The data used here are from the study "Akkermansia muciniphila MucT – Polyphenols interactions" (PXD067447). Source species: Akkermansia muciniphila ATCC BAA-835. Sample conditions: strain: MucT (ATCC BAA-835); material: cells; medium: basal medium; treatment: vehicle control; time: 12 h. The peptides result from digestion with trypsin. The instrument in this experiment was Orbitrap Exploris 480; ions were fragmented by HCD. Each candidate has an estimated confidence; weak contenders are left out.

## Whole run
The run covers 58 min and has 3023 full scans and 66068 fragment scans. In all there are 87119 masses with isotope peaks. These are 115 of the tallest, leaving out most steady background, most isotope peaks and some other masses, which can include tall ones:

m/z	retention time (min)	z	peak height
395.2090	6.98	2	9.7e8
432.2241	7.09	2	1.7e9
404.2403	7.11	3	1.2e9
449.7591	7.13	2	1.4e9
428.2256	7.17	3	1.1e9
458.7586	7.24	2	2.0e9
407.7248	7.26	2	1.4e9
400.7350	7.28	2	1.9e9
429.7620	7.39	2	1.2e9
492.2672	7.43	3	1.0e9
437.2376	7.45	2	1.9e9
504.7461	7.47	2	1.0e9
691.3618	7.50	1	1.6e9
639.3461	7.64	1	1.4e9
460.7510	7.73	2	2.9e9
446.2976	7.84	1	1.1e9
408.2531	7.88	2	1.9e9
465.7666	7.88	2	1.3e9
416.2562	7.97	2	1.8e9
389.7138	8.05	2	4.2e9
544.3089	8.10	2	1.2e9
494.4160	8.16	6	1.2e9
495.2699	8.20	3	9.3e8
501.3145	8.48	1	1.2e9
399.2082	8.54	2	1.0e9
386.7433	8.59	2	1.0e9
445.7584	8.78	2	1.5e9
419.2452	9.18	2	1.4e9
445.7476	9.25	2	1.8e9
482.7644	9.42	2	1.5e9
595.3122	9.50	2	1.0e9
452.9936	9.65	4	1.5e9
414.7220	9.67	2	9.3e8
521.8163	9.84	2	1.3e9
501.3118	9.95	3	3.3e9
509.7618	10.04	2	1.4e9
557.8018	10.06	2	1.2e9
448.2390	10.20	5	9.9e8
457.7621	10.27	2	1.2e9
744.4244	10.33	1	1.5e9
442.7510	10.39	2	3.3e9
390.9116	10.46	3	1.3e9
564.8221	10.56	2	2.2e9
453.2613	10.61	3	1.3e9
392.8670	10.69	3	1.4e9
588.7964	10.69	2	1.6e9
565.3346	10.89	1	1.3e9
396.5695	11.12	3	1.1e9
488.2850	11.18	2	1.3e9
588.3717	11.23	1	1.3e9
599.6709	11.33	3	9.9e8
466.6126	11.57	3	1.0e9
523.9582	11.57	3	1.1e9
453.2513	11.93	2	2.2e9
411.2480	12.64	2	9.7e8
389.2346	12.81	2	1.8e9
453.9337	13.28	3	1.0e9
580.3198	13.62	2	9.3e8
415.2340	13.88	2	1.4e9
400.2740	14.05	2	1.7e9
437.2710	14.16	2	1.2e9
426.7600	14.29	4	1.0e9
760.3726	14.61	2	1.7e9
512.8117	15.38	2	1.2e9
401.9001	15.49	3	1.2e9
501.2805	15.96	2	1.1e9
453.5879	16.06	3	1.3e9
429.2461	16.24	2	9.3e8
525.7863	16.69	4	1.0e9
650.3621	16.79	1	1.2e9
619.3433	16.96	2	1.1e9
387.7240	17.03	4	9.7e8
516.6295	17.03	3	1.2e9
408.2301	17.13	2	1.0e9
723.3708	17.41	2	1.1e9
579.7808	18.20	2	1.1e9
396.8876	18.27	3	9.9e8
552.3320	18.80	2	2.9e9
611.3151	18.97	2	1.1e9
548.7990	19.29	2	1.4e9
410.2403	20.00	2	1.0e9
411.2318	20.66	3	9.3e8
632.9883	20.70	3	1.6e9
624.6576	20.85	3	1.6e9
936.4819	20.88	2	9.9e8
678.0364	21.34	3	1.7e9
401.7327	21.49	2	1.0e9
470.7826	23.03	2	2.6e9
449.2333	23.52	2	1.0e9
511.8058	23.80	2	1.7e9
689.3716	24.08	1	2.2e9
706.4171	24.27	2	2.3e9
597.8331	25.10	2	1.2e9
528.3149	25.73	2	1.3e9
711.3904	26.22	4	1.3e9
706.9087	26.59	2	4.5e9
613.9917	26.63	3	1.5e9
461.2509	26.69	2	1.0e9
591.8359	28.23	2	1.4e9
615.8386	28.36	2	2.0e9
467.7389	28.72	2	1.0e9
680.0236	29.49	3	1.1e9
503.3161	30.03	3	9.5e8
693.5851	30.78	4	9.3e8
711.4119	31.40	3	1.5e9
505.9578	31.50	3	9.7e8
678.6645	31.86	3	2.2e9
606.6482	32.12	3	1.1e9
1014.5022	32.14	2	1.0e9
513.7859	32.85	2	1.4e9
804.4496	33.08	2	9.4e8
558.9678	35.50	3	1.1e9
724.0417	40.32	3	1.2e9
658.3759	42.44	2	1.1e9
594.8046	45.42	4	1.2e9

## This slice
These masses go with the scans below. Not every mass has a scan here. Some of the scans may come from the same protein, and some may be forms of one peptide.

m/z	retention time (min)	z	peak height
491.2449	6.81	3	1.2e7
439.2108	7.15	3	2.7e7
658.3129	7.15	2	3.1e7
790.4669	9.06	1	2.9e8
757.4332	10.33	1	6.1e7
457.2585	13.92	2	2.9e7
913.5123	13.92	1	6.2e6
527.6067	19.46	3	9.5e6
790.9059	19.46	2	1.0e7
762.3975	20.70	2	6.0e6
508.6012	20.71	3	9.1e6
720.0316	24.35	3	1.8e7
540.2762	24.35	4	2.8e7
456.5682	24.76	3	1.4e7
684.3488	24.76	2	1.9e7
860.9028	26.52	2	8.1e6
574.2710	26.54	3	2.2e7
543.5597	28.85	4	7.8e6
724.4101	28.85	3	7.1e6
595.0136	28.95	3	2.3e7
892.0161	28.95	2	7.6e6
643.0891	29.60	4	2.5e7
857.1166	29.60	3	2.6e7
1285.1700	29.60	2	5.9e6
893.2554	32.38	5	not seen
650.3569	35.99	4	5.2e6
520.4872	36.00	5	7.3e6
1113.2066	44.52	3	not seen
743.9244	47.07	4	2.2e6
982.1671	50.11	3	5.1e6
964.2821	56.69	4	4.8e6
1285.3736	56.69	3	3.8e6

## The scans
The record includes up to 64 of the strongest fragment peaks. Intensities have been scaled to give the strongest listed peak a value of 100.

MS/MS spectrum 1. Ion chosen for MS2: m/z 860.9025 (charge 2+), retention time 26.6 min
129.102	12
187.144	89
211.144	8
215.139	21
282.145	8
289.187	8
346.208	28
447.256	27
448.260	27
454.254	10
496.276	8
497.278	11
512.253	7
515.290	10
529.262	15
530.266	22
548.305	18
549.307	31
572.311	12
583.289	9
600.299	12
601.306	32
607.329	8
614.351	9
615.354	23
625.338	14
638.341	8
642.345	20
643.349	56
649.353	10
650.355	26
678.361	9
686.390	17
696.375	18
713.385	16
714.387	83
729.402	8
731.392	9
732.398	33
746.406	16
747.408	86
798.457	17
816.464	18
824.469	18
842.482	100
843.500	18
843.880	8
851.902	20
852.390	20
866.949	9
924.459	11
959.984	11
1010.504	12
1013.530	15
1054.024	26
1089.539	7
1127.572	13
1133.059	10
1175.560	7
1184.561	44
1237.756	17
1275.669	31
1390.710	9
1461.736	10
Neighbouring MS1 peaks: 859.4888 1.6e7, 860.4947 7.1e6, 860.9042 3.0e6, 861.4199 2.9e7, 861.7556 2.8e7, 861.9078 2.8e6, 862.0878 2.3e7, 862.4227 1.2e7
Fragment ions:
  454.254 y4
  1013.530 y10
  1127.572 y11
  851.902 parent-H2O^2
  852.390 parent-NH3^2
Best hit: QTNCFNGGNALFHAAR
ID confidence: 0.60
Alternatives: -
Source protein: Peptidase M28 (Amuc_0134, B2ULT4), if the peptide is right

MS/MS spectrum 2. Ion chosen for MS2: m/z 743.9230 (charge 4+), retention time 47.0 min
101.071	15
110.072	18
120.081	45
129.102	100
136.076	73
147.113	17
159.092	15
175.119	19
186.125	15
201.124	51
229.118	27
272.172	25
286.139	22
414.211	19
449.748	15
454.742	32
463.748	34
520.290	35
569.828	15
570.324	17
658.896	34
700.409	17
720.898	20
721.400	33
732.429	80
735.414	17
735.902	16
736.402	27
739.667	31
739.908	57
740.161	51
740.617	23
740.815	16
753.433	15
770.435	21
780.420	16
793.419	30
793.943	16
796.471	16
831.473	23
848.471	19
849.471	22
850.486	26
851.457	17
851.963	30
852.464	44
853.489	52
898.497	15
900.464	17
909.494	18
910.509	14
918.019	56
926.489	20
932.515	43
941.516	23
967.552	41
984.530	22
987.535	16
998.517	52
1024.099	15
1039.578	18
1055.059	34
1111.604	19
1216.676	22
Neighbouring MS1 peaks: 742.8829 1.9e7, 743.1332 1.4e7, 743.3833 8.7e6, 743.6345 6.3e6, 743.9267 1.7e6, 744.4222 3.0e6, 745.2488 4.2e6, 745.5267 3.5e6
Fragment ions:
  175.119 y1
  658.896 y13^2
  732.429 y14^2
  796.471 y15^2
  853.489 y16^2
  918.019 y17^2
  967.552 y18^2
  1024.099 y19^2
  414.211 b7^2
  926.489 b8
  463.748 b8^2
  1039.578 b9
  520.290 b9^2
  569.828 b10^2
  909.494 y17-NH3^2
  454.742 b8-H2O^2
  898.497 a8
  739.667 parent-NH3^4
  110.072 imm H
  120.081 imm F
Best hit: MTRHTISVLVENKFGVLARIAGLFSGR
ID confidence: 0.90
Alternatives: -
Source protein: Acetolactate synthase small subunit (Amuc_0809, B2UQA7)

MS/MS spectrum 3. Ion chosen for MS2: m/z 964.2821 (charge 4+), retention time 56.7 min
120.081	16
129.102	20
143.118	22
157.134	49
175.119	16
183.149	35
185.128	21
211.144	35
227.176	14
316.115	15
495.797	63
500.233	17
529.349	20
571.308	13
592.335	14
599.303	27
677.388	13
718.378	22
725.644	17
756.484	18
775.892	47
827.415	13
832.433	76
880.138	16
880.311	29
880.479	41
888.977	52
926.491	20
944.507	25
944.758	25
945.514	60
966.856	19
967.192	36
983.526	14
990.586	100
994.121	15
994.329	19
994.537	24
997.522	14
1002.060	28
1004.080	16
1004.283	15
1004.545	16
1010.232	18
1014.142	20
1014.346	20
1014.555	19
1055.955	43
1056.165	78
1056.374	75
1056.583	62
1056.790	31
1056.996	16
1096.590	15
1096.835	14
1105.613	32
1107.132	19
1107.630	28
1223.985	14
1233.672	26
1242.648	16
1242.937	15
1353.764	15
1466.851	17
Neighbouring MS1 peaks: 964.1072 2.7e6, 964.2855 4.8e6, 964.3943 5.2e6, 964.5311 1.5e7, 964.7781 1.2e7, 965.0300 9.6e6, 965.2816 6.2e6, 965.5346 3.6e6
Fragment ions:
  175.119 y1
  529.349 y5
  990.586 y9
  495.797 y9^2
  1105.613 y10
  1233.672 y11
  718.378 y13^2
  775.892 y14^2
  832.433 y15^2
  888.977 y16^2
  945.514 y17^2
  1002.060 y18^2
  1107.132 y20^2
  1223.985 y34^3
  185.128 b2
  500.233 b5
  599.303 b6
  827.415 b8
  997.522 b10
  926.491 b18^2
  157.134 a2
  571.308 a6
  183.149 internal-PL-CO
  211.144 internal-PL
  227.176 internal-IL
  316.115 internal-GEE
  1107.630 y20^2+i
Best hit: ALGEEVLDGILDKSSNPLLLILDCVQDPHNLGAILR
ID confidence: 0.90
Alternatives: -
Source protein: RNA methyltransferase, TrmH family, group 3 (Amuc_1080, B2UR21)

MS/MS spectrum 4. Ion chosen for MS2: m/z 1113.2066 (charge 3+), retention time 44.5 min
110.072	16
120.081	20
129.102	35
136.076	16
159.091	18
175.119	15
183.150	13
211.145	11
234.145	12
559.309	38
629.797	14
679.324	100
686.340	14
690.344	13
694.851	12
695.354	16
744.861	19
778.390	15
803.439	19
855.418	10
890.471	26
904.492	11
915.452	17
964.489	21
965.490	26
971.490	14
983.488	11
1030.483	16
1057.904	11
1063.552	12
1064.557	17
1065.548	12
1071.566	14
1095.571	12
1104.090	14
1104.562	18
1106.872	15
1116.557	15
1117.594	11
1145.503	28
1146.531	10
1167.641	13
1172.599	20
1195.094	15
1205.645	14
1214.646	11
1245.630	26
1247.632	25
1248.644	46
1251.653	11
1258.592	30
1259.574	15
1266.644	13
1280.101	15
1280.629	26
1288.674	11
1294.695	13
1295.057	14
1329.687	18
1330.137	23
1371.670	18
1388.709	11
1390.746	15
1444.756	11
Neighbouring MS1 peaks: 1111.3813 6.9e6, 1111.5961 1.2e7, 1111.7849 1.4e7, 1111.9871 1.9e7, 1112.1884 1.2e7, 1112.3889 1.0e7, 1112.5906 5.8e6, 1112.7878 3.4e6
Fragment ions:
  175.119 y1
  679.324 y5
  778.390 y6
  915.452 y7
  1030.483 y8
  1145.503 y9
  1258.592 y10
  629.797 y10^2
  1371.670 y11
  686.340 y11^2
  803.439 b7
  890.471 b8
  1116.557 b10
  744.861 b13^2
  1280.101 b23^2
  1106.872 parent-H2O^3
  110.072 imm H
  120.081 imm F
  136.076 imm Y
  159.091 imm W
Best hit: AIRELGYSPEEWGVSGYAILDDHVPFMER isolated at M+1
ID confidence: 0.90
Alternatives: -
Source protein: Peptidase M28 (Amuc_0134, B2ULT4)

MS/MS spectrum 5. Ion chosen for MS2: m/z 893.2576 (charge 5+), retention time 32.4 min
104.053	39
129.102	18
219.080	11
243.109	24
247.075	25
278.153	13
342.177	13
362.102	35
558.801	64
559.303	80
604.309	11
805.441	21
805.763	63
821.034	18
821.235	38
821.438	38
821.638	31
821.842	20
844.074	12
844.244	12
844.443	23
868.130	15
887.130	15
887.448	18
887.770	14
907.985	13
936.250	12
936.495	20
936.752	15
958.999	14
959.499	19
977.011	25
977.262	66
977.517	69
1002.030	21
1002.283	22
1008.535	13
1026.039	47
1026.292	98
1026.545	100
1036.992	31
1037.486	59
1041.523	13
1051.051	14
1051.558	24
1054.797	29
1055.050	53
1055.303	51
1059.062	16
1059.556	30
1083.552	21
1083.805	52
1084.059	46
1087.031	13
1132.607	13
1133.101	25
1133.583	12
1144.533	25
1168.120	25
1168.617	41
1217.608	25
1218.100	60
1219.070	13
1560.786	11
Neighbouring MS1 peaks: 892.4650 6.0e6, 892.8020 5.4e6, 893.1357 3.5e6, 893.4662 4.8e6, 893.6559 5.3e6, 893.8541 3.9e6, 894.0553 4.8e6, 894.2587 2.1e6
Fragment ions: none
Best hit: no peptide assigned

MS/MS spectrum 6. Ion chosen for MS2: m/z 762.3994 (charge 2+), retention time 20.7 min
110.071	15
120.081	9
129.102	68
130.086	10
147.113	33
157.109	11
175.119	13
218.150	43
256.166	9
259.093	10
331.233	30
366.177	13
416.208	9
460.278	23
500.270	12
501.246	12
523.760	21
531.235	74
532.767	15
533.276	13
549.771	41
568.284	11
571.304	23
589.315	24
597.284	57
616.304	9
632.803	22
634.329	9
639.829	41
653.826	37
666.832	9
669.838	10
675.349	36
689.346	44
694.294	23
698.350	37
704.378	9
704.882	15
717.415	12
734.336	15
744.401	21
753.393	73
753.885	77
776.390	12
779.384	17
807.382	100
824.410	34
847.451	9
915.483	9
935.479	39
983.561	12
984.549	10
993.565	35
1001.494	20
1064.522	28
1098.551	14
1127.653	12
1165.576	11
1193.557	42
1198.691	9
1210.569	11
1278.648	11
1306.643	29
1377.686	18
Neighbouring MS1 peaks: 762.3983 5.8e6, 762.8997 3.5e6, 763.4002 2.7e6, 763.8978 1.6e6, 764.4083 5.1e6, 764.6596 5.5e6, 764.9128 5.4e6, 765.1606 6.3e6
Fragment ions:
  147.113 y1
  218.150 y2
  331.233 y3
  460.278 y4
  589.315 y5
  717.415 y6
  993.565 y8
  416.208 b3
  531.235 b4
  694.294 b5
  807.382 b6
  935.479 b7
  1064.522 b8
  532.767 b8^2
  1193.557 b9
  597.284 b9^2
  1306.643 b10
  653.826 b10^2
  1377.686 b11
  689.346 b11^2
  129.102 y1-H2O
  130.086 y1-NH3
  571.304 y5-H2O
  675.349 y11-H2O^2
  523.760 b8-H2O^2
  779.384 a6
  1278.648 a10
  753.393 parent-H2O^2
  753.885 parent-NH3^2
  259.093 internal-EE
  500.270 internal-LKEE
Best hit: RQMDYLKEELAK
ID confidence: 0.99
Alternatives: -
Source protein: Peptidase M28 (Amuc_0134, B2ULT4)

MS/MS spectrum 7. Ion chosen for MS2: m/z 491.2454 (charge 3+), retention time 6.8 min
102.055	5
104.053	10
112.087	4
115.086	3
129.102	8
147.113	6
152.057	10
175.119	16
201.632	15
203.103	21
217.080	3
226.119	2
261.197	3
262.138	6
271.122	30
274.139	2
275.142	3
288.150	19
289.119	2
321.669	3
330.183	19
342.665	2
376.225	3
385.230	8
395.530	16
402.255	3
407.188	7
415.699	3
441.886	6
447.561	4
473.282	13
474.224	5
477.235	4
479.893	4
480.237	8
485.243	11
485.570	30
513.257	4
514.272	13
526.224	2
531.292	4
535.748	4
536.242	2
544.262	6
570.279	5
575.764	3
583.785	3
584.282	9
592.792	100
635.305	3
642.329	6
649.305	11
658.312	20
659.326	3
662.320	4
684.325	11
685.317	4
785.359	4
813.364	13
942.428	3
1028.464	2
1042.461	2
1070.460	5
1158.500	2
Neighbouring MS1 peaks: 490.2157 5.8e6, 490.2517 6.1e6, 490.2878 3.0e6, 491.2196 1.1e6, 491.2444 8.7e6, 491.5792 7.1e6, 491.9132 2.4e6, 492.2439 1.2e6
Fragment ions:
  175.119 y1
  402.255 y3
  201.632 y3^2
  531.292 y4
  330.183 y5^2
  480.237 y8^2
  544.262 y9^2
  592.792 y10^2
  395.530 y10^3
  447.561 y11^3
  288.150 b2
  513.257 b4
  570.279 b5
  684.325 b6
  342.665 b6^2
  813.364 b7
  407.188 b7^2
  1070.460 b9
  649.305 b11^2
  385.230 y3-NH3
  514.272 y4-NH3
  642.329 y5-NH3
  321.669 y5-NH3^2
  942.428 y8-NH3
  583.785 y10-H2O^2
  584.282 y10-NH3^2
  662.320 y11-NH3^2
  271.122 b2-NH3
  485.243 parent-H2O^3
  485.570 parent-NH3^3
  226.119 internal-PQ
  526.224 internal-PQGNE
  102.055 imm E
  104.053 imm M
  112.087 imm R-NH3
Best hit: MRPQGNEQEARR
ID confidence: 0.99
Alternatives: -
Source protein: RNA methyltransferase, TrmH family, group 3 (Amuc_1080, B2UR21)

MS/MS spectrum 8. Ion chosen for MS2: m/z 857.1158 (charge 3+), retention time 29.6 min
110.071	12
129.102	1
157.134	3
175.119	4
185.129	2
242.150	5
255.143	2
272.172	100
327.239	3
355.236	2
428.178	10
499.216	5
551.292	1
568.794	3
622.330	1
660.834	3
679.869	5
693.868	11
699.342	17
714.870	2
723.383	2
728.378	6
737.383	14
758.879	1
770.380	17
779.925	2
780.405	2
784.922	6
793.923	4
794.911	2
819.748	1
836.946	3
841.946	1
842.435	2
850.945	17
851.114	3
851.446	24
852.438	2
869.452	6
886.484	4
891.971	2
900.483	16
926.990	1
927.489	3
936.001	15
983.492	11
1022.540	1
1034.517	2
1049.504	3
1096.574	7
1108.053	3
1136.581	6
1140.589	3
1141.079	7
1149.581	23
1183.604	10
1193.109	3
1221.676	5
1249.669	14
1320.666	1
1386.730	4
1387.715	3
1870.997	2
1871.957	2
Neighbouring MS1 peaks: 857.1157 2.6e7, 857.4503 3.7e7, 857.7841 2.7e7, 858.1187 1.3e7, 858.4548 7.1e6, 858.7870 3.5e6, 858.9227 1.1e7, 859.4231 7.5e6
Fragment ions:
  175.119 y1
  272.172 y2
  699.342 y6
  770.380 y7
  869.452 y8
  983.492 y9
  1096.574 y10
  1183.604 y11
  1320.666 y12
  660.834 y12^2
  1034.517 y19^2
  1108.053 y20^2
  1193.109 y22^2
  185.129 b2
  242.150 b3
  355.236 b4
  1022.540 b10
  1136.581 b11
  568.794 b11^2
  1249.669 b12
  1386.730 b13
  693.868 b13^2
  737.383 b14^2
  793.923 b15^2
  850.945 b16^2
  900.483 b17^2
  1870.997 b18
  936.001 b18^2
  1149.581 b22^2
  255.143 y2-NH3
  728.378 b14-H2O^2
  784.922 b15-H2O^2
  841.946 b16-H2O^2
  842.435 b16-NH3^2
  891.971 b17-NH3^2
  926.990 b18-H2O^2
  927.489 b18-NH3^2
  1140.589 b22-H2O^2
  1141.079 b22-NH3^2
  157.134 a2
  327.239 a4
  1221.676 a12
  851.114 parent-H2O^3
  851.446 parent-NH3^3
  428.178 internal-PSQD
  110.071 imm H
Best hit: IAGLFSGRGYNIHSLNVAPSQDPR
ID confidence: 0.99
Alternatives: -
Source protein: Acetolactate synthase small subunit (Amuc_0809, B2UQA7)

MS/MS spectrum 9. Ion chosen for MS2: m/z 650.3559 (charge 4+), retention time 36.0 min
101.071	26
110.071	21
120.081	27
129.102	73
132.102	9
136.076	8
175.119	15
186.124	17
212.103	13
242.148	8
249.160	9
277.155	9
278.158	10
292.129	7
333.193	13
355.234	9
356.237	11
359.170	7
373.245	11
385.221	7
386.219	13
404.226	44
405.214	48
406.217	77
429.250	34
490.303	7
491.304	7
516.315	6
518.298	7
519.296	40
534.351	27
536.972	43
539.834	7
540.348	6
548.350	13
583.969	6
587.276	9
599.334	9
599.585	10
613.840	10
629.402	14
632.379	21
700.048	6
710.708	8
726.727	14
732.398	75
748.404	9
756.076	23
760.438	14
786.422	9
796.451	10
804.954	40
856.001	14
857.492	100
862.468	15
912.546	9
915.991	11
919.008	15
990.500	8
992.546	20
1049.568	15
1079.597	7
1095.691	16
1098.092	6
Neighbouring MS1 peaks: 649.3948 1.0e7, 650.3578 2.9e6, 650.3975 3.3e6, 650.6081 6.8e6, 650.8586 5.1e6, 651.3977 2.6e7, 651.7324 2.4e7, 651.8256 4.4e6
Fragment ions:
  175.119 y1
  519.296 y4
  632.379 y5
  385.221 y6^2
  804.954 y14^2
  536.972 y14^3
  862.468 y15^2
  919.008 y16^2
  992.546 y17^2
  1049.568 y18^2
  700.048 y18^3
  756.076 y20^3
  599.334 y21^4
  333.193 b3
  404.226 b4
  990.500 b9
  796.451 y14-NH3^2
  386.219 b4-H2O
  748.404 b14-NH3^2
  186.124 internal-GK
  212.103 internal-PN
  359.170 internal-PNF
  110.071 imm H
  120.081 imm F
  599.585 y21^4+i
Best hit: FGKAPNFLDPVRGLLTCHIDTKR
ID confidence: 0.99
Alternatives: -
Source protein: Peptidase M28 (Amuc_0134, B2ULT4)

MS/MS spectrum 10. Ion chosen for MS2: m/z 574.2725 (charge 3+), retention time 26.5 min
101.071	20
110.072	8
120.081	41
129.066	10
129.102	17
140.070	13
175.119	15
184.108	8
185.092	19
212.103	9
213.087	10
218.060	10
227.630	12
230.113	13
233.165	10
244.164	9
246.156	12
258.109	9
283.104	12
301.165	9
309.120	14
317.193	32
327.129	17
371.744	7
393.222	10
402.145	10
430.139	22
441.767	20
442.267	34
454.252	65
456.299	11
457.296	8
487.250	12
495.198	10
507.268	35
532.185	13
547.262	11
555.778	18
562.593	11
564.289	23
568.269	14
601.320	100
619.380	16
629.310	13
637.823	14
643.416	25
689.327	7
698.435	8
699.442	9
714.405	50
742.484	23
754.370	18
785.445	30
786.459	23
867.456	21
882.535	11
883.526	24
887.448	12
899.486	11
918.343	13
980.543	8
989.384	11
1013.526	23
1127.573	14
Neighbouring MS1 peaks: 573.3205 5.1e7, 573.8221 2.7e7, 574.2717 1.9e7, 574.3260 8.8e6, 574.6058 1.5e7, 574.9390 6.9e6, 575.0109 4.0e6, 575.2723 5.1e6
Fragment ions:
  175.119 y1
  246.156 y2
  317.193 y3
  454.252 y4
  227.630 y4^2
  601.320 y5
  301.165 y5^2
  714.405 y6
  785.445 y7
  393.222 y7^2
  899.486 y8
  1013.526 y10
  507.268 y10^2
  1127.573 y11
  564.289 y11^2
  637.823 y12^2
  689.327 y13^2
  230.113 b2
  555.778 y11-NH3^2
  629.310 y12-NH3^2
  212.103 b2-H2O
  213.087 b2-NH3
  327.129 b3-NH3
  430.139 b4-NH3
  989.384 b10-H2O
  101.071 a1
  568.269 parent-H2O^3
  218.060 internal-NC
  110.072 imm H
  120.081 imm F
Best hit: QTNCFNGGNALFHAAR
ID confidence: 0.99
Alternatives: -
Source protein: Peptidase M28 (Amuc_0134, B2ULT4)

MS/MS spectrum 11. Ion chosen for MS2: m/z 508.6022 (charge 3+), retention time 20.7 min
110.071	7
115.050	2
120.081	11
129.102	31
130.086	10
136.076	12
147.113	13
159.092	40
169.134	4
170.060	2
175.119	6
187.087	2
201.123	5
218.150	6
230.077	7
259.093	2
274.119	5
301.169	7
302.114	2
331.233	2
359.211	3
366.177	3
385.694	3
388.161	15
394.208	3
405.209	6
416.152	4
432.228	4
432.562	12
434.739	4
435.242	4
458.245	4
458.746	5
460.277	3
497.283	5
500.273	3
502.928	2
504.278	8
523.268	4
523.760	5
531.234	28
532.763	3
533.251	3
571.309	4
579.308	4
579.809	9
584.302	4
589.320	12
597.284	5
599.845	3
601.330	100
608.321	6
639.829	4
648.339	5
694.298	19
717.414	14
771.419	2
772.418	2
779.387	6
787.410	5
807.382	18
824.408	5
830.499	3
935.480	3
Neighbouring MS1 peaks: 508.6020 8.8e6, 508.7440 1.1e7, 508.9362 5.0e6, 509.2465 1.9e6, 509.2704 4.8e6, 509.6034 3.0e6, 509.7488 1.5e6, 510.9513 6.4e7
Same neutral mass as scan 6, at another charge and at about the same time. Recurring here: that scan's b8^2, b9^2, y1, y2, y3, y4, y5 and y6.
Fragment ions:
  147.113 y1
  218.150 y2
  331.233 y3
  460.277 y4
  589.320 y5
  717.414 y6
  359.211 y6^2
  830.499 y7
  497.283 y8^2
  531.234 b4
  694.298 b5
  807.382 b6
  935.480 b7
  532.763 b8^2
  597.284 b9^2
  129.102 y1-H2O
  130.086 y1-NH3
  201.123 y2-NH3
  571.309 y5-H2O
  523.760 b8-H2O^2
  779.387 a6
  502.928 parent-NH3^3
  500.273 internal-LKEE
  136.076 imm Y
Best hit: RQMDYLKEELAK
ID confidence: 0.99
Alternatives: -
Source protein: Peptidase M28 (Amuc_0134, B2ULT4)
Probable co-eluting peptide: GGDWPVTER [z=2] - b2 115.050, y1 175.119, b3 230.077, y3 405.209, y4 504.278, y5 601.330, y6 787.410

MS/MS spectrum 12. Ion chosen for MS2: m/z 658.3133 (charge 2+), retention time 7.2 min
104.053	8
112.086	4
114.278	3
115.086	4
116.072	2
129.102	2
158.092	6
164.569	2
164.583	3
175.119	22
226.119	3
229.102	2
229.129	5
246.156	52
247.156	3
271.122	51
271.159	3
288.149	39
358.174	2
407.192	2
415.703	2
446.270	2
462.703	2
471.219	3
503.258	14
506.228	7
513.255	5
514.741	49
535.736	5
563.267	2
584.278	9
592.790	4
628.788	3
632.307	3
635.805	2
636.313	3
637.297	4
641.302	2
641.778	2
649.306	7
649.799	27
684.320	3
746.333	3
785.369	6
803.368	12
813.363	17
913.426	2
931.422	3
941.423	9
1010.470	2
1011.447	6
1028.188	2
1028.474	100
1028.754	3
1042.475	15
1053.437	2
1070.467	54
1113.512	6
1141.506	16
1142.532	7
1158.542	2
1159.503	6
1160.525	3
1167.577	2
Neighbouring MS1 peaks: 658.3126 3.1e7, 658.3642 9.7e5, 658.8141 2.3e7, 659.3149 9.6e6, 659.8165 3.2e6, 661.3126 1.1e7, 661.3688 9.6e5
Relative to scan 7, this peptide measures about 156.10 Da lighter. The peaks in common include that scan's b2, b4, b6, b7, b7^2, b9 and y1. Moved by the same mass, divided by the ion's charge: that scan's y3 to 246.156 (y2 here), y10^2 to 514.741 (y9^2 here).
Fragment ions:
  175.119 y1
  246.156 y2
  503.258 y4
  632.307 y5
  746.333 y6
  803.368 y7
  931.422 y8
  1028.474 y9
  514.741 y9^2
  592.790 y10^2
  288.149 b2
  513.255 b4
  684.320 b6
  813.363 b7
  407.192 b7^2
  941.423 b8
  471.219 b8^2
  1070.467 b9
  535.736 b9^2
  1141.506 b10
  158.092 y1-NH3
  229.129 y2-NH3
  358.174 y3-NH3
  1010.470 y9-H2O
  1011.447 y9-NH3
  506.228 y9-NH3^2
  584.278 y10-NH3^2
  271.122 b2-NH3
  462.703 b8-NH3^2
  1053.437 b9-NH3
  785.369 a7
  913.426 a8
  1042.475 a9
  1113.512 a10
  649.306 parent-H2O^2
  649.799 parent-NH3^2
  226.119 internal-PQ
  104.053 imm M
  112.086 imm R-NH3
Best hit: MRPQGNEQEAR
ID confidence: 0.99
Alternatives: -
Source protein: RNA methyltransferase, TrmH family, group 3 (Amuc_1080, B2UR21)

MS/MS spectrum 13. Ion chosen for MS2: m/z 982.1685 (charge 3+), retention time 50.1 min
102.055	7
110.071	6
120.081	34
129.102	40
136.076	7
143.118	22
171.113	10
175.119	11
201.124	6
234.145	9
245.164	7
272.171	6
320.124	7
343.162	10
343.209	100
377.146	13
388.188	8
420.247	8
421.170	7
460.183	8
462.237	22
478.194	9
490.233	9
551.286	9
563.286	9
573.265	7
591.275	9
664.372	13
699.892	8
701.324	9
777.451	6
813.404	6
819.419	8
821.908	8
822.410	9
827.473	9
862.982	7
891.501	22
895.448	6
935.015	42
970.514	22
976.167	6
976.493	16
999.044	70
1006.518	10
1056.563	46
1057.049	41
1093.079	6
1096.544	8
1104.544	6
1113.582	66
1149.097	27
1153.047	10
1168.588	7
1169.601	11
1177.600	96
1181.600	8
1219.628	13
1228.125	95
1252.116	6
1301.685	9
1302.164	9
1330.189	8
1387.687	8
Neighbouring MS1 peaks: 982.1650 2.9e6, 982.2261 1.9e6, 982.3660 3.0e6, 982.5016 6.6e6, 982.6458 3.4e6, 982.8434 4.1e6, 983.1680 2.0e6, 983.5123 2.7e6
Fragment ions:
  175.119 y1
  343.209 y3
  699.892 y13^2
  827.473 y16^2
  862.982 y17^2
  891.501 y18^2
  935.015 y19^2
  970.514 y20^2
  999.044 y21^2
  1056.563 y22^2
  1113.582 y23^2
  1149.097 y24^2
  1177.600 y25^2
  1228.125 y26^2
  1301.685 y27^2
  1330.189 y28^2
  1387.687 y29^2
  171.113 b2
  343.162 b4
  490.233 b5
  591.275 b6
  1168.588 y25-H2O^2
  1219.628 y26-NH3^2
  573.265 b6-H2O
  701.324 b8-H2O
  143.118 a2
  462.237 a5
  563.286 a6
  976.167 parent-H2O^3
  976.493 parent-NH3^3
  201.124 internal-LS
  320.124 internal-DGF
  421.170 internal-DGFT
  102.055 imm E
  120.081 imm F
Best hit: GIDGFTGANDGASGAAAILETARILSGDPAR
ID confidence: 0.99
Alternatives: -
Source protein: Peptidase M28 (Amuc_0134, B2ULT4)

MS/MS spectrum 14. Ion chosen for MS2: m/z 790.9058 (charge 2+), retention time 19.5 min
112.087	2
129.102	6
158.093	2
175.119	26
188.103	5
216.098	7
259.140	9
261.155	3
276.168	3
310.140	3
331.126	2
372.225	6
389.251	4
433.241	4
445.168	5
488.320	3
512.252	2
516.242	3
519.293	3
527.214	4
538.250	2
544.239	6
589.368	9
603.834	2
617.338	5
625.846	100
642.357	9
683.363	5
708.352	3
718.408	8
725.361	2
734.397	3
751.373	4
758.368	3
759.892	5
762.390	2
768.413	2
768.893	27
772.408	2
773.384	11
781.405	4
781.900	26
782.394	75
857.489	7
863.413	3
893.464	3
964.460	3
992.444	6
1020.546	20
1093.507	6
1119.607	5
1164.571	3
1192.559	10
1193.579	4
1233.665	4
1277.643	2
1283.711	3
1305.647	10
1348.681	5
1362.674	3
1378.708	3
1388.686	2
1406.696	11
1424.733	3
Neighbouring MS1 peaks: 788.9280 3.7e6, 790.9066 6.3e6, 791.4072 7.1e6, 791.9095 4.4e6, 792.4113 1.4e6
Fragment ions:
  175.119 y1
  276.168 y2
  389.251 y3
  488.320 y4
  589.368 y5
  718.408 y6
  519.293 y8^2
  625.846 y10^2
  683.363 y11^2
  216.098 b2
  331.126 b3
  445.168 b4
  544.239 b5
  863.413 b7
  992.444 b8
  1093.507 b9
  1192.559 b10
  1305.647 b11
  1406.696 b12
  158.093 y1-NH3
  259.140 y2-NH3
  372.225 y3-NH3
  857.489 y7-NH3
  1020.546 y8-NH3
  1119.607 y9-NH3
  1233.665 y10-NH3
  617.338 y10-NH3^2
  1348.681 y11-NH3
  527.214 b5-NH3
  538.250 b9-H2O^2
  1388.686 b12-H2O
  188.103 a2
  516.242 a5
  1164.571 a10
  1277.643 a11
  1378.708 a12
  781.900 parent-H2O^2
  782.394 parent-NH3^2
  112.087 imm R-NH3
Best hit: NTDNVYRETVLTR
ID confidence: 0.99
Alternatives: -
Source protein: Acetolactate synthase small subunit (Amuc_0809, B2UQA7)

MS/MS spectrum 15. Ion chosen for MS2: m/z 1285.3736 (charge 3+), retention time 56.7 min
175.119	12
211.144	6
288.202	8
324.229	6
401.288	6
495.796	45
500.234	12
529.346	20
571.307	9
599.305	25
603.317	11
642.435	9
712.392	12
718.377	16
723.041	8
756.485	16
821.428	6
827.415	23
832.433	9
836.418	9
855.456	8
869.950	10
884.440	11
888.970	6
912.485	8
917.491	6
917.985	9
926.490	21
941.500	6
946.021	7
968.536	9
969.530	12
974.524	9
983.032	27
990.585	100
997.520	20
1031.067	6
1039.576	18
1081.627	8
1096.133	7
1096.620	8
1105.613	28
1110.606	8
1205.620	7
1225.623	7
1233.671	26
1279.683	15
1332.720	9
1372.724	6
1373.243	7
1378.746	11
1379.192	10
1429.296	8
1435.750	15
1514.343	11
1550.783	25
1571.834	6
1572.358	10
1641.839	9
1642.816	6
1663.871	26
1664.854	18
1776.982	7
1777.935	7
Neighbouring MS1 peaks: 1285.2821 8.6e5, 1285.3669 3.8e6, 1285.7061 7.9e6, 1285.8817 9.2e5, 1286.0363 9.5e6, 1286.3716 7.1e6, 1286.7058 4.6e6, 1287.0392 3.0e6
Same neutral mass as scan 3, in a different charge state and at about the same time. Recurring here: scan 3's y5, y9, y9^2, y10, y11, y13^2, y15^2 and y16^2.
Fragment ions:
  175.119 y1
  288.202 y2
  401.288 y3
  529.346 y5
  642.435 y6
  756.485 y7
  990.585 y9
  495.796 y9^2
  1105.613 y10
  1233.671 y11
  1435.750 y13
  718.377 y13^2
  1550.783 y14
  1663.871 y15
  832.433 y15^2
  888.970 y16^2
  1372.724 y25^2
  1429.296 y26^2
  1514.343 y28^2
  1571.834 y29^2
  500.234 b5
  599.305 b6
  712.392 b7
  827.415 b8
  884.440 b9
  997.520 b10
  1110.606 b11
  1225.623 b12
  1641.839 b16
  821.428 b16^2
  869.950 b17^2
  926.490 b18^2
  983.032 b19^2
  1039.576 b20^2
  917.491 b18-H2O^2
  917.985 b18-NH3^2
  974.524 b19-NH3^2
  1031.067 b20-NH3^2
  571.307 a6
  969.530 a10
  1279.683 parent-NH3^3
  211.144 internal-PL
  324.229 internal-PLL
Best hit: ALGEEVLDGILDKSSNPLLLILDCVQDPHNLGAILR
ID confidence: 0.90
Alternatives: -
Source protein: RNA methyltransferase, TrmH family, group 3 (Amuc_1080, B2UR21)

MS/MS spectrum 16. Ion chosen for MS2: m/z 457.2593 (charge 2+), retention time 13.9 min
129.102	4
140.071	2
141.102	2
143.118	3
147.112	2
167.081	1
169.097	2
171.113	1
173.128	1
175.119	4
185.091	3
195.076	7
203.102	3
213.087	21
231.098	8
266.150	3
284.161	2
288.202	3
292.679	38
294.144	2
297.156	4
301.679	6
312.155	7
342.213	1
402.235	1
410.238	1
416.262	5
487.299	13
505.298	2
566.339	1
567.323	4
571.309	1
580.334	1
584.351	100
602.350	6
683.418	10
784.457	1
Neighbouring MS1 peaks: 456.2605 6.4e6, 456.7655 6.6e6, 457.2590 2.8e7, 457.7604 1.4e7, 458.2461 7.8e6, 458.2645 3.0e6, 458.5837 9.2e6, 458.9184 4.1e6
Fragment ions:
  175.119 y1
  288.202 y2
  416.262 y3
  487.299 y4
  584.351 y5
  292.679 y5^2
  683.418 y6
  342.213 y6^2
  231.098 b2
  567.323 y5-NH3
  213.087 b2-H2O
  312.155 b3-H2O
  203.102 a2
  141.102 internal-PA-CO
  169.097 internal-PA
  297.156 internal-PAQ
  410.238 internal-PAQI
Best hit: ETVPAQIR
ID confidence: 0.99
Alternatives: -
Source protein: Peptidase M28 (Amuc_0134, B2ULT4)

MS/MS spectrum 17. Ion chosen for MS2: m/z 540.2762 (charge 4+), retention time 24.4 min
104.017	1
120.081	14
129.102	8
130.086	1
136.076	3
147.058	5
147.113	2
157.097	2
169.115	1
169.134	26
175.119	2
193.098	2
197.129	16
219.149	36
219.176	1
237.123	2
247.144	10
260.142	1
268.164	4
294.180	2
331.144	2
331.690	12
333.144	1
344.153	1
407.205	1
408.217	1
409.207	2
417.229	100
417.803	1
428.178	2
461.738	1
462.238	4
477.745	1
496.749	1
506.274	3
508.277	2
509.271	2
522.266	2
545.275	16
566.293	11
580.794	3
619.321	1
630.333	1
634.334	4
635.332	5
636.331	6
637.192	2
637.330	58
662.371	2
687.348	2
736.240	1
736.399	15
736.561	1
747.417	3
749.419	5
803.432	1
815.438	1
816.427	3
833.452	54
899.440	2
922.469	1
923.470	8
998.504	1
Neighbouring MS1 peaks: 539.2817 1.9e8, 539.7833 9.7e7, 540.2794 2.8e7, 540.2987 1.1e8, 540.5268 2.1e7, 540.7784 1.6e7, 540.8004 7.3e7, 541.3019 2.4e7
Fragment ions:
  175.119 y1
  662.371 y5
  331.690 y5^2
  496.749 y8^2
  545.275 y9^2
  580.794 y10^2
  630.333 y11^2
  687.348 y12^2
  899.440 b8
  998.504 b9
  193.098 a2
  120.081 imm F
  136.076 imm Y
Best hit: GYNIHSLNVAPSQDPRFSR
ID confidence: 0.90
Alternatives: -
Source protein: Acetolactate synthase small subunit (Amuc_0809, B2UQA7)
Probable co-eluting peptide: FVPVAGGSAFK [z=2] - y1 147.113, b2 247.144, y2 294.180, y5 509.271, y6 566.293, y7 637.330, y8 736.399, y9 833.452

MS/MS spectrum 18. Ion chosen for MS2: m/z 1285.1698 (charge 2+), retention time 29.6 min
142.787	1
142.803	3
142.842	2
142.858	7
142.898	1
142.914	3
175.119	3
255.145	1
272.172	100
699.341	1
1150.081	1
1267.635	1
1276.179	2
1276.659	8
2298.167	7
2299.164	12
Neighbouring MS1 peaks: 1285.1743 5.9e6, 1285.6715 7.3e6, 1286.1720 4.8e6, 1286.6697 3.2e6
The same neutral mass as scan 8, at another charge and at about the same time. Shared peaks include scan 8's y1, y2 and y6.
Fragment ions:
  175.119 y1
  272.172 y2
  699.341 y6
  2298.167 b22
  255.145 y2-NH3
  1276.179 parent-H2O^2
  1276.659 parent-NH3^2
  2299.164 b22+i
Best hit: IAGLFSGRGYNIHSLNVAPSQDPR
ID confidence: 0.60
Alternatives: -
Source protein: Acetolactate synthase small subunit (Amuc_0809, B2UQA7), if the peptide is right

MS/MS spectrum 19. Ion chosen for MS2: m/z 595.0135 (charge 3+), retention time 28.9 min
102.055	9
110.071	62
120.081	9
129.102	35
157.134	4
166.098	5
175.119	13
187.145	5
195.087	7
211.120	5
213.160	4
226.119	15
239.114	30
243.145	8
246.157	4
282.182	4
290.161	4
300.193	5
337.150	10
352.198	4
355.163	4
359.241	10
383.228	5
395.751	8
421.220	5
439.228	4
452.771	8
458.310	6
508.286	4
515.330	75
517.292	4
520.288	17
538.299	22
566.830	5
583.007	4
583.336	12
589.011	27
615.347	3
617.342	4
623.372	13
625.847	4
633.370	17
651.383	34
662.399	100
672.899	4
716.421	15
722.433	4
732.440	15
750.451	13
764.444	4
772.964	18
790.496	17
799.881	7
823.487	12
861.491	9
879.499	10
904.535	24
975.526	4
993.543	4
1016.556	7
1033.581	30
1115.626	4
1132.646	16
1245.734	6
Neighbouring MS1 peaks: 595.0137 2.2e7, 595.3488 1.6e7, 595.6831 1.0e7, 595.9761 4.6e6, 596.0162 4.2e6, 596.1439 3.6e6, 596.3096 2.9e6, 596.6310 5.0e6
Fragment ions:
  175.119 y1
  246.157 y2
  359.241 y3
  458.310 y4
  515.330 y5
  662.399 y6
  790.496 y7
  395.751 y7^2
  904.535 y8
  452.771 y8^2
  1033.581 y9
  517.292 y9^2
  1132.646 y10
  566.830 y10^2
  1245.734 y11
  623.372 y11^2
  672.899 y12^2
  716.421 y13^2
  772.964 y14^2
  823.487 y15^2
  239.114 b2
  352.198 b3
  439.228 b4
  538.299 b5
  651.383 b6
  750.451 b7
  879.499 b8
  993.543 b9
  1016.556 y9-NH3
  508.286 y9-H2O^2
  1115.626 y10-NH3
  764.444 y14-NH3^2
  421.220 b4-H2O
  520.288 b5-H2O
  633.370 b6-H2O
  732.440 b7-H2O
  861.491 b8-H2O
  975.526 b9-H2O
  625.847 b11-H2O^2
  211.120 a2
  589.011 parent-H2O^3
  213.160 internal-VL
  243.145 internal-NK
  282.182 internal-ISV-H2O
  300.193 internal-ISV
  102.055 imm E
  110.071 imm H
  120.081 imm F
Best hit: HTISVLVENKFGVLAR
ID confidence: 0.99
Alternatives: -
Source protein: Acetolactate synthase small subunit (Amuc_0809, B2UQA7)

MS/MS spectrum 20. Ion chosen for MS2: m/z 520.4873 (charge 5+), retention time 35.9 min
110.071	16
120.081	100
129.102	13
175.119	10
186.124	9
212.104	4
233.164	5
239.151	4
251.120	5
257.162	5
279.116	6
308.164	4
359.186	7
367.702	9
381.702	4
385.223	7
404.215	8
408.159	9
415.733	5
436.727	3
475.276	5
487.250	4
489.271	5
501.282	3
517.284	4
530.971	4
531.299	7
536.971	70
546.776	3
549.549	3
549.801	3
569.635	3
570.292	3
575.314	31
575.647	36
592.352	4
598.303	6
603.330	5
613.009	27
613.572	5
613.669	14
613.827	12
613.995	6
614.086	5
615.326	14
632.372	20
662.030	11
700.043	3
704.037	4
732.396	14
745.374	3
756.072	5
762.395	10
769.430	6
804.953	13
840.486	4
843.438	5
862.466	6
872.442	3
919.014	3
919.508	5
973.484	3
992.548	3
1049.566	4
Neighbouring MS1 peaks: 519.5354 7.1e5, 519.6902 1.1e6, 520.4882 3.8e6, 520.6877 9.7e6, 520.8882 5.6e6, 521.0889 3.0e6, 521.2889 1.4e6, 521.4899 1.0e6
The same neutral mass as scan 9, in a different charge state and at about the same time. Shared peaks include that scan's y14^2, y14^3, y15^2, y16^2, y17^2, y18^2, y18^3 and y20^3.
Fragment ions:
  175.119 y1
  632.372 y5
  769.430 y6
  385.223 y6^2
  872.442 y7
  436.727 y7^2
  973.484 y8
  487.250 y8^2
  804.953 y14^2
  536.971 y14^3
  862.466 y15^2
  575.314 y15^3
  919.014 y16^2
  613.009 y16^3
  992.548 y17^2
  662.030 y17^3
  1049.566 y18^2
  700.043 y18^3
  756.072 y20^3
  501.282 b5
  615.326 b6
  308.164 b6^2
  762.395 b7
  381.702 b7^2
  732.396 b20^3
  598.303 b6-NH3
  745.374 b7-NH3
  186.124 internal-GK
  212.104 internal-PN
  257.162 internal-GKA
  110.071 imm H
  120.081 imm F
  575.647 y15^3+i
  919.508 y16^2+i
Best hit: FGKAPNFLDPVRGLLTCHIDTKR
ID confidence: 0.99
Alternatives: -
Source protein: Peptidase M28 (Amuc_0134, B2ULT4)

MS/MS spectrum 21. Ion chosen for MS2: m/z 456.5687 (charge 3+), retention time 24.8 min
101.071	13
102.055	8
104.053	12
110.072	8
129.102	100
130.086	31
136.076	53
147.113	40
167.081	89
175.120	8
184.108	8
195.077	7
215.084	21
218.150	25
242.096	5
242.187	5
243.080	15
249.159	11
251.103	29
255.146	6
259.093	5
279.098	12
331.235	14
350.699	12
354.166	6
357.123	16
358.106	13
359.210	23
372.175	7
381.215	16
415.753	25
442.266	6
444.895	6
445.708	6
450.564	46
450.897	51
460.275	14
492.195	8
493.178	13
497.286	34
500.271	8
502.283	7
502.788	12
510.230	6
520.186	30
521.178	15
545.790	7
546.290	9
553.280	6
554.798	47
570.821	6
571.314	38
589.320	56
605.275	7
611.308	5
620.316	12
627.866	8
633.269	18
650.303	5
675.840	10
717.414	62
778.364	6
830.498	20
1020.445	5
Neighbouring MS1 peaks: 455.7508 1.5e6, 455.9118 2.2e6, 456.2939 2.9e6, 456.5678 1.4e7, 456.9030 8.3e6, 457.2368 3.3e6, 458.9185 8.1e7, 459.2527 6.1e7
Compared with scan 6, the neutral mass is about 156.10 Da lighter. Shared peaks include that scan's y1, y2, y3, y4, y5 and y6.
Fragment ions:
  147.113 y1
  218.150 y2
  331.235 y3
  460.275 y4
  589.320 y5
  717.414 y6
  359.210 y6^2
  830.498 y7
  415.753 y7^2
  497.286 y8^2
  554.798 y9^2
  620.316 y10^2
  129.102 y1-H2O
  130.086 y1-NH3
  442.266 y4-H2O
  571.314 y5-H2O
  350.699 y6-NH3^2
  545.790 y9-H2O^2
  546.290 y9-NH3^2
  611.308 y10-H2O^2
  242.096 b2-H2O
  243.080 b2-NH3
  357.123 b3-H2O
  358.106 b3-NH3
  520.186 b4-H2O
  633.269 b5-H2O
  445.708 b7-H2O^2
  510.230 b8-H2O^2
  101.071 a1
  450.564 parent-H2O^3
  450.897 parent-NH3^3
  242.187 internal-LK
  251.103 internal-DY-CO
  259.093 internal-EE
  279.098 internal-DY
  354.166 internal-EEL-H2O
  372.175 internal-EEL
  500.271 internal-LKEE
  102.055 imm E
  104.053 imm M
  136.076 imm Y
Best hit: QMDYLKEELAK
ID confidence: 0.99
Alternatives: -
Source protein: Peptidase M28 (Amuc_0134, B2ULT4)

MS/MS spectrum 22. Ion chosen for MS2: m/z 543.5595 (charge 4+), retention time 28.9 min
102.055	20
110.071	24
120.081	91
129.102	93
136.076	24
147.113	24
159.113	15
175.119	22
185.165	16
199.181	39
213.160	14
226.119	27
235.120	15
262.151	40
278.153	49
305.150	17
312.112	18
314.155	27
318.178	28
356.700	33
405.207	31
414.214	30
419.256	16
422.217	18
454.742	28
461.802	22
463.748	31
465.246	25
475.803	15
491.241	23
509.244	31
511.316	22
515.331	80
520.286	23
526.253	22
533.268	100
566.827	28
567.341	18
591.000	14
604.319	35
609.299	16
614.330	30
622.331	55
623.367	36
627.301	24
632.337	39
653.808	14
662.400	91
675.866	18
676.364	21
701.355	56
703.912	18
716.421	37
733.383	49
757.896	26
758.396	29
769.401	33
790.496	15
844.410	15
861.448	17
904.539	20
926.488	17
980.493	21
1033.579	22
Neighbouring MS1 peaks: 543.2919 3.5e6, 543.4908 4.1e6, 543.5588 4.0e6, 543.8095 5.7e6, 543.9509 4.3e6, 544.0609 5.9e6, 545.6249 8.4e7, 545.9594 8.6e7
Compared with scan 19, the neutral mass is about 388.19 Da heavier. Recurring here: that scan's y5, y6, y7, y8, y9, y10^2, y11^2 and y13^2. Moved by the same mass: scan 19's b2 to 627.301 (b5 here), b5 to 926.488 (b8 here).
Fragment ions:
  175.119 y1
  515.331 y5
  662.400 y6
  790.496 y7
  904.539 y8
  1033.579 y9
  566.827 y10^2
  623.367 y11^2
  716.421 y13^2
  526.253 b4
  627.301 b5
  314.155 b5^2
  414.214 b7^2
  926.488 b8
  463.748 b8^2
  520.286 b9^2
  609.299 b5-H2O
  305.150 b5-H2O^2
  405.207 b7-H2O^2
  454.742 b8-H2O^2
  102.055 imm E
  110.071 imm H
  120.081 imm F
Best hit: MTRHTISVLVENKFGVLAR
ID confidence: 0.99
Alternatives: -
Source protein: Acetolactate synthase small subunit (Amuc_0809, B2UQA7)

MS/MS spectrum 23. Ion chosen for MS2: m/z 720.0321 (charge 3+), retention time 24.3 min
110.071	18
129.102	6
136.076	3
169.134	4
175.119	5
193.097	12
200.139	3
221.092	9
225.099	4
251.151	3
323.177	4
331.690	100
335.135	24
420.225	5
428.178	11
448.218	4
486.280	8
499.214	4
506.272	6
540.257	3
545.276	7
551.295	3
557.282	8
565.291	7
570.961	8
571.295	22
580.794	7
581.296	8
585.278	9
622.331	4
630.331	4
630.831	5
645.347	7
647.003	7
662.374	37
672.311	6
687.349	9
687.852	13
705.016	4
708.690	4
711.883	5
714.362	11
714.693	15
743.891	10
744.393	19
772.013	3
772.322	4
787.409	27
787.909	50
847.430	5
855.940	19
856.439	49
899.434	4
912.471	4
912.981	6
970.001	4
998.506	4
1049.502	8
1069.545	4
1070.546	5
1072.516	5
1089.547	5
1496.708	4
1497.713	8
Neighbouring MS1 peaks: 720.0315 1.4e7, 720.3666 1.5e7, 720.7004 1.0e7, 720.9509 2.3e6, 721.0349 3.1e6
The same neutral mass as scan 17, at another charge and at about the same time. Shared peaks include that scan's b9, y1, y5, y5^2, y9^2, y10^2, y11^2 and y12^2.
Fragment ions:
  175.119 y1
  662.374 y5
  331.690 y5^2
  1089.547 y9
  545.276 y9^2
  580.794 y10^2
  630.331 y11^2
  687.349 y12^2
  743.891 y13^2
  787.409 y14^2
  855.940 y15^2
  912.471 y16^2
  221.092 b2
  335.135 b3
  448.218 b4
  585.278 b5
  672.311 b6
  899.434 b8
  998.506 b9
  1069.545 b10
  1496.708 b14
  645.347 y5-NH3
  323.177 y5-NH3^2
  1072.516 y9-NH3
  847.430 y15-NH3^2
  193.097 a2
  420.225 a4
  557.282 a5
  714.362 parent-NH3^3
  225.099 internal-HS
  251.151 internal-IH
  428.178 internal-PSQD
  110.071 imm H
  136.076 imm Y
  581.296 y10^2+i
  630.831 y11^2+i
  687.852 y12^2+i
  714.693 parent-NH3^3+i
  787.909 y14^2+i
  1070.546 b10+i
Best hit: GYNIHSLNVAPSQDPRFSR
ID confidence: 0.99
Alternatives: -
Source protein: Acetolactate synthase small subunit (Amuc_0809, B2UQA7)

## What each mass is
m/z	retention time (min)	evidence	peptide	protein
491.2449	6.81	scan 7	MRPQGNEQEARR	RNA methyltransferase, TrmH family, group 3 (B2UR21)
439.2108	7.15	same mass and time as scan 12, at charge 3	MRPQGNEQEAR	RNA methyltransferase, TrmH family, group 3 (B2UR21)
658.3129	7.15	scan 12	MRPQGNEQEAR	RNA methyltransferase, TrmH family, group 3 (B2UR21)
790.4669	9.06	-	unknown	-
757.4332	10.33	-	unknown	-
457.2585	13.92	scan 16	ETVPAQIR	Peptidase M28 (B2ULT4)
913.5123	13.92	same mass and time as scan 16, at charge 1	ETVPAQIR	Peptidase M28 (B2ULT4)
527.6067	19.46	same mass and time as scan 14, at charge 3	NTDNVYRETVLTR	Acetolactate synthase small subunit (B2UQA7)
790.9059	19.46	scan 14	NTDNVYRETVLTR	Acetolactate synthase small subunit (B2UQA7)
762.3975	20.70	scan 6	RQMDYLKEELAK	Peptidase M28 (B2ULT4)
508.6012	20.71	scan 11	RQMDYLKEELAK	Peptidase M28 (B2ULT4)
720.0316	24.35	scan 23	GYNIHSLNVAPSQDPRFSR	Acetolactate synthase small subunit (B2UQA7)
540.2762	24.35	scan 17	GYNIHSLNVAPSQDPRFSR	Acetolactate synthase small subunit (B2UQA7)
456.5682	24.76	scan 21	QMDYLKEELAK	Peptidase M28 (B2ULT4)
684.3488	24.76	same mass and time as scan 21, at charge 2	QMDYLKEELAK	Peptidase M28 (B2ULT4)
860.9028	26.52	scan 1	QTNCFNGGNALFHAAR (uncertain)	Peptidase M28 (B2ULT4), if the peptide is right
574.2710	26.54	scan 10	QTNCFNGGNALFHAAR	Peptidase M28 (B2ULT4)
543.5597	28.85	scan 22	MTRHTISVLVENKFGVLAR	Acetolactate synthase small subunit (B2UQA7)
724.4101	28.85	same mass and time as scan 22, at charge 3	MTRHTISVLVENKFGVLAR	Acetolactate synthase small subunit (B2UQA7)
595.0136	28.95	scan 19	HTISVLVENKFGVLAR	Acetolactate synthase small subunit (B2UQA7)
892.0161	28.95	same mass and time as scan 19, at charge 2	HTISVLVENKFGVLAR	Acetolactate synthase small subunit (B2UQA7)
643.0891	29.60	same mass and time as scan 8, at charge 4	IAGLFSGRGYNIHSLNVAPSQDPR	Acetolactate synthase small subunit (B2UQA7)
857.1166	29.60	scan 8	IAGLFSGRGYNIHSLNVAPSQDPR	Acetolactate synthase small subunit (B2UQA7)
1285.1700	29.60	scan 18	IAGLFSGRGYNIHSLNVAPSQDPR (uncertain)	Acetolactate synthase small subunit (B2UQA7), if the peptide is right
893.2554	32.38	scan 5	unknown	-
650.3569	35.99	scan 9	FGKAPNFLDPVRGLLTCHIDTKR	Peptidase M28 (B2ULT4)
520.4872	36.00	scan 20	FGKAPNFLDPVRGLLTCHIDTKR	Peptidase M28 (B2ULT4)
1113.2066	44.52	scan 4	AIRELGYSPEEWGVSGYAILDDHVPFMER isolated at M+1	Peptidase M28 (B2ULT4)
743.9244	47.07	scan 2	MTRHTISVLVENKFGVLARIAGLFSGR	Acetolactate synthase small subunit (B2UQA7)
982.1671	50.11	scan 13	GIDGFTGANDGASGAAAILETARILSGDPAR	Peptidase M28 (B2ULT4)
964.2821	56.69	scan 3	ALGEEVLDGILDKSSNPLLLILDCVQDPHNLGAILR	RNA methyltransferase, TrmH family, group 3 (B2UR21)
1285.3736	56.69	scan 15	ALGEEVLDGILDKSSNPLLLILDCVQDPHNLGAILR	RNA methyltransferase, TrmH family, group 3 (B2UR21)

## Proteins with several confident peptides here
- Scans 2, 8, 14, 17, 19, 22 and 23: 6 peptides of Acetolactate synthase small subunit (Amuc_0809, B2UQA7). These scans cover residues 1-46 and 79-91 of its 160 residues. Scan 18 may belong here too.
- Scans 3, 7, 12 and 15: 3 peptides of RNA methyltransferase, TrmH family, group 3 (Amuc_1080, B2UR21). These scans cover residues 3-14 and 29-64 of its 193 residues.
- Scans 4, 6, 9, 10, 11, 13, 16, 20 and 21: 7 peptides of Peptidase M28 (Amuc_0134, B2ULT4). These scans cover residues 29-52, 68-79, 107-160 and 233-261 of its 314 residues. Scan 1 may belong here too.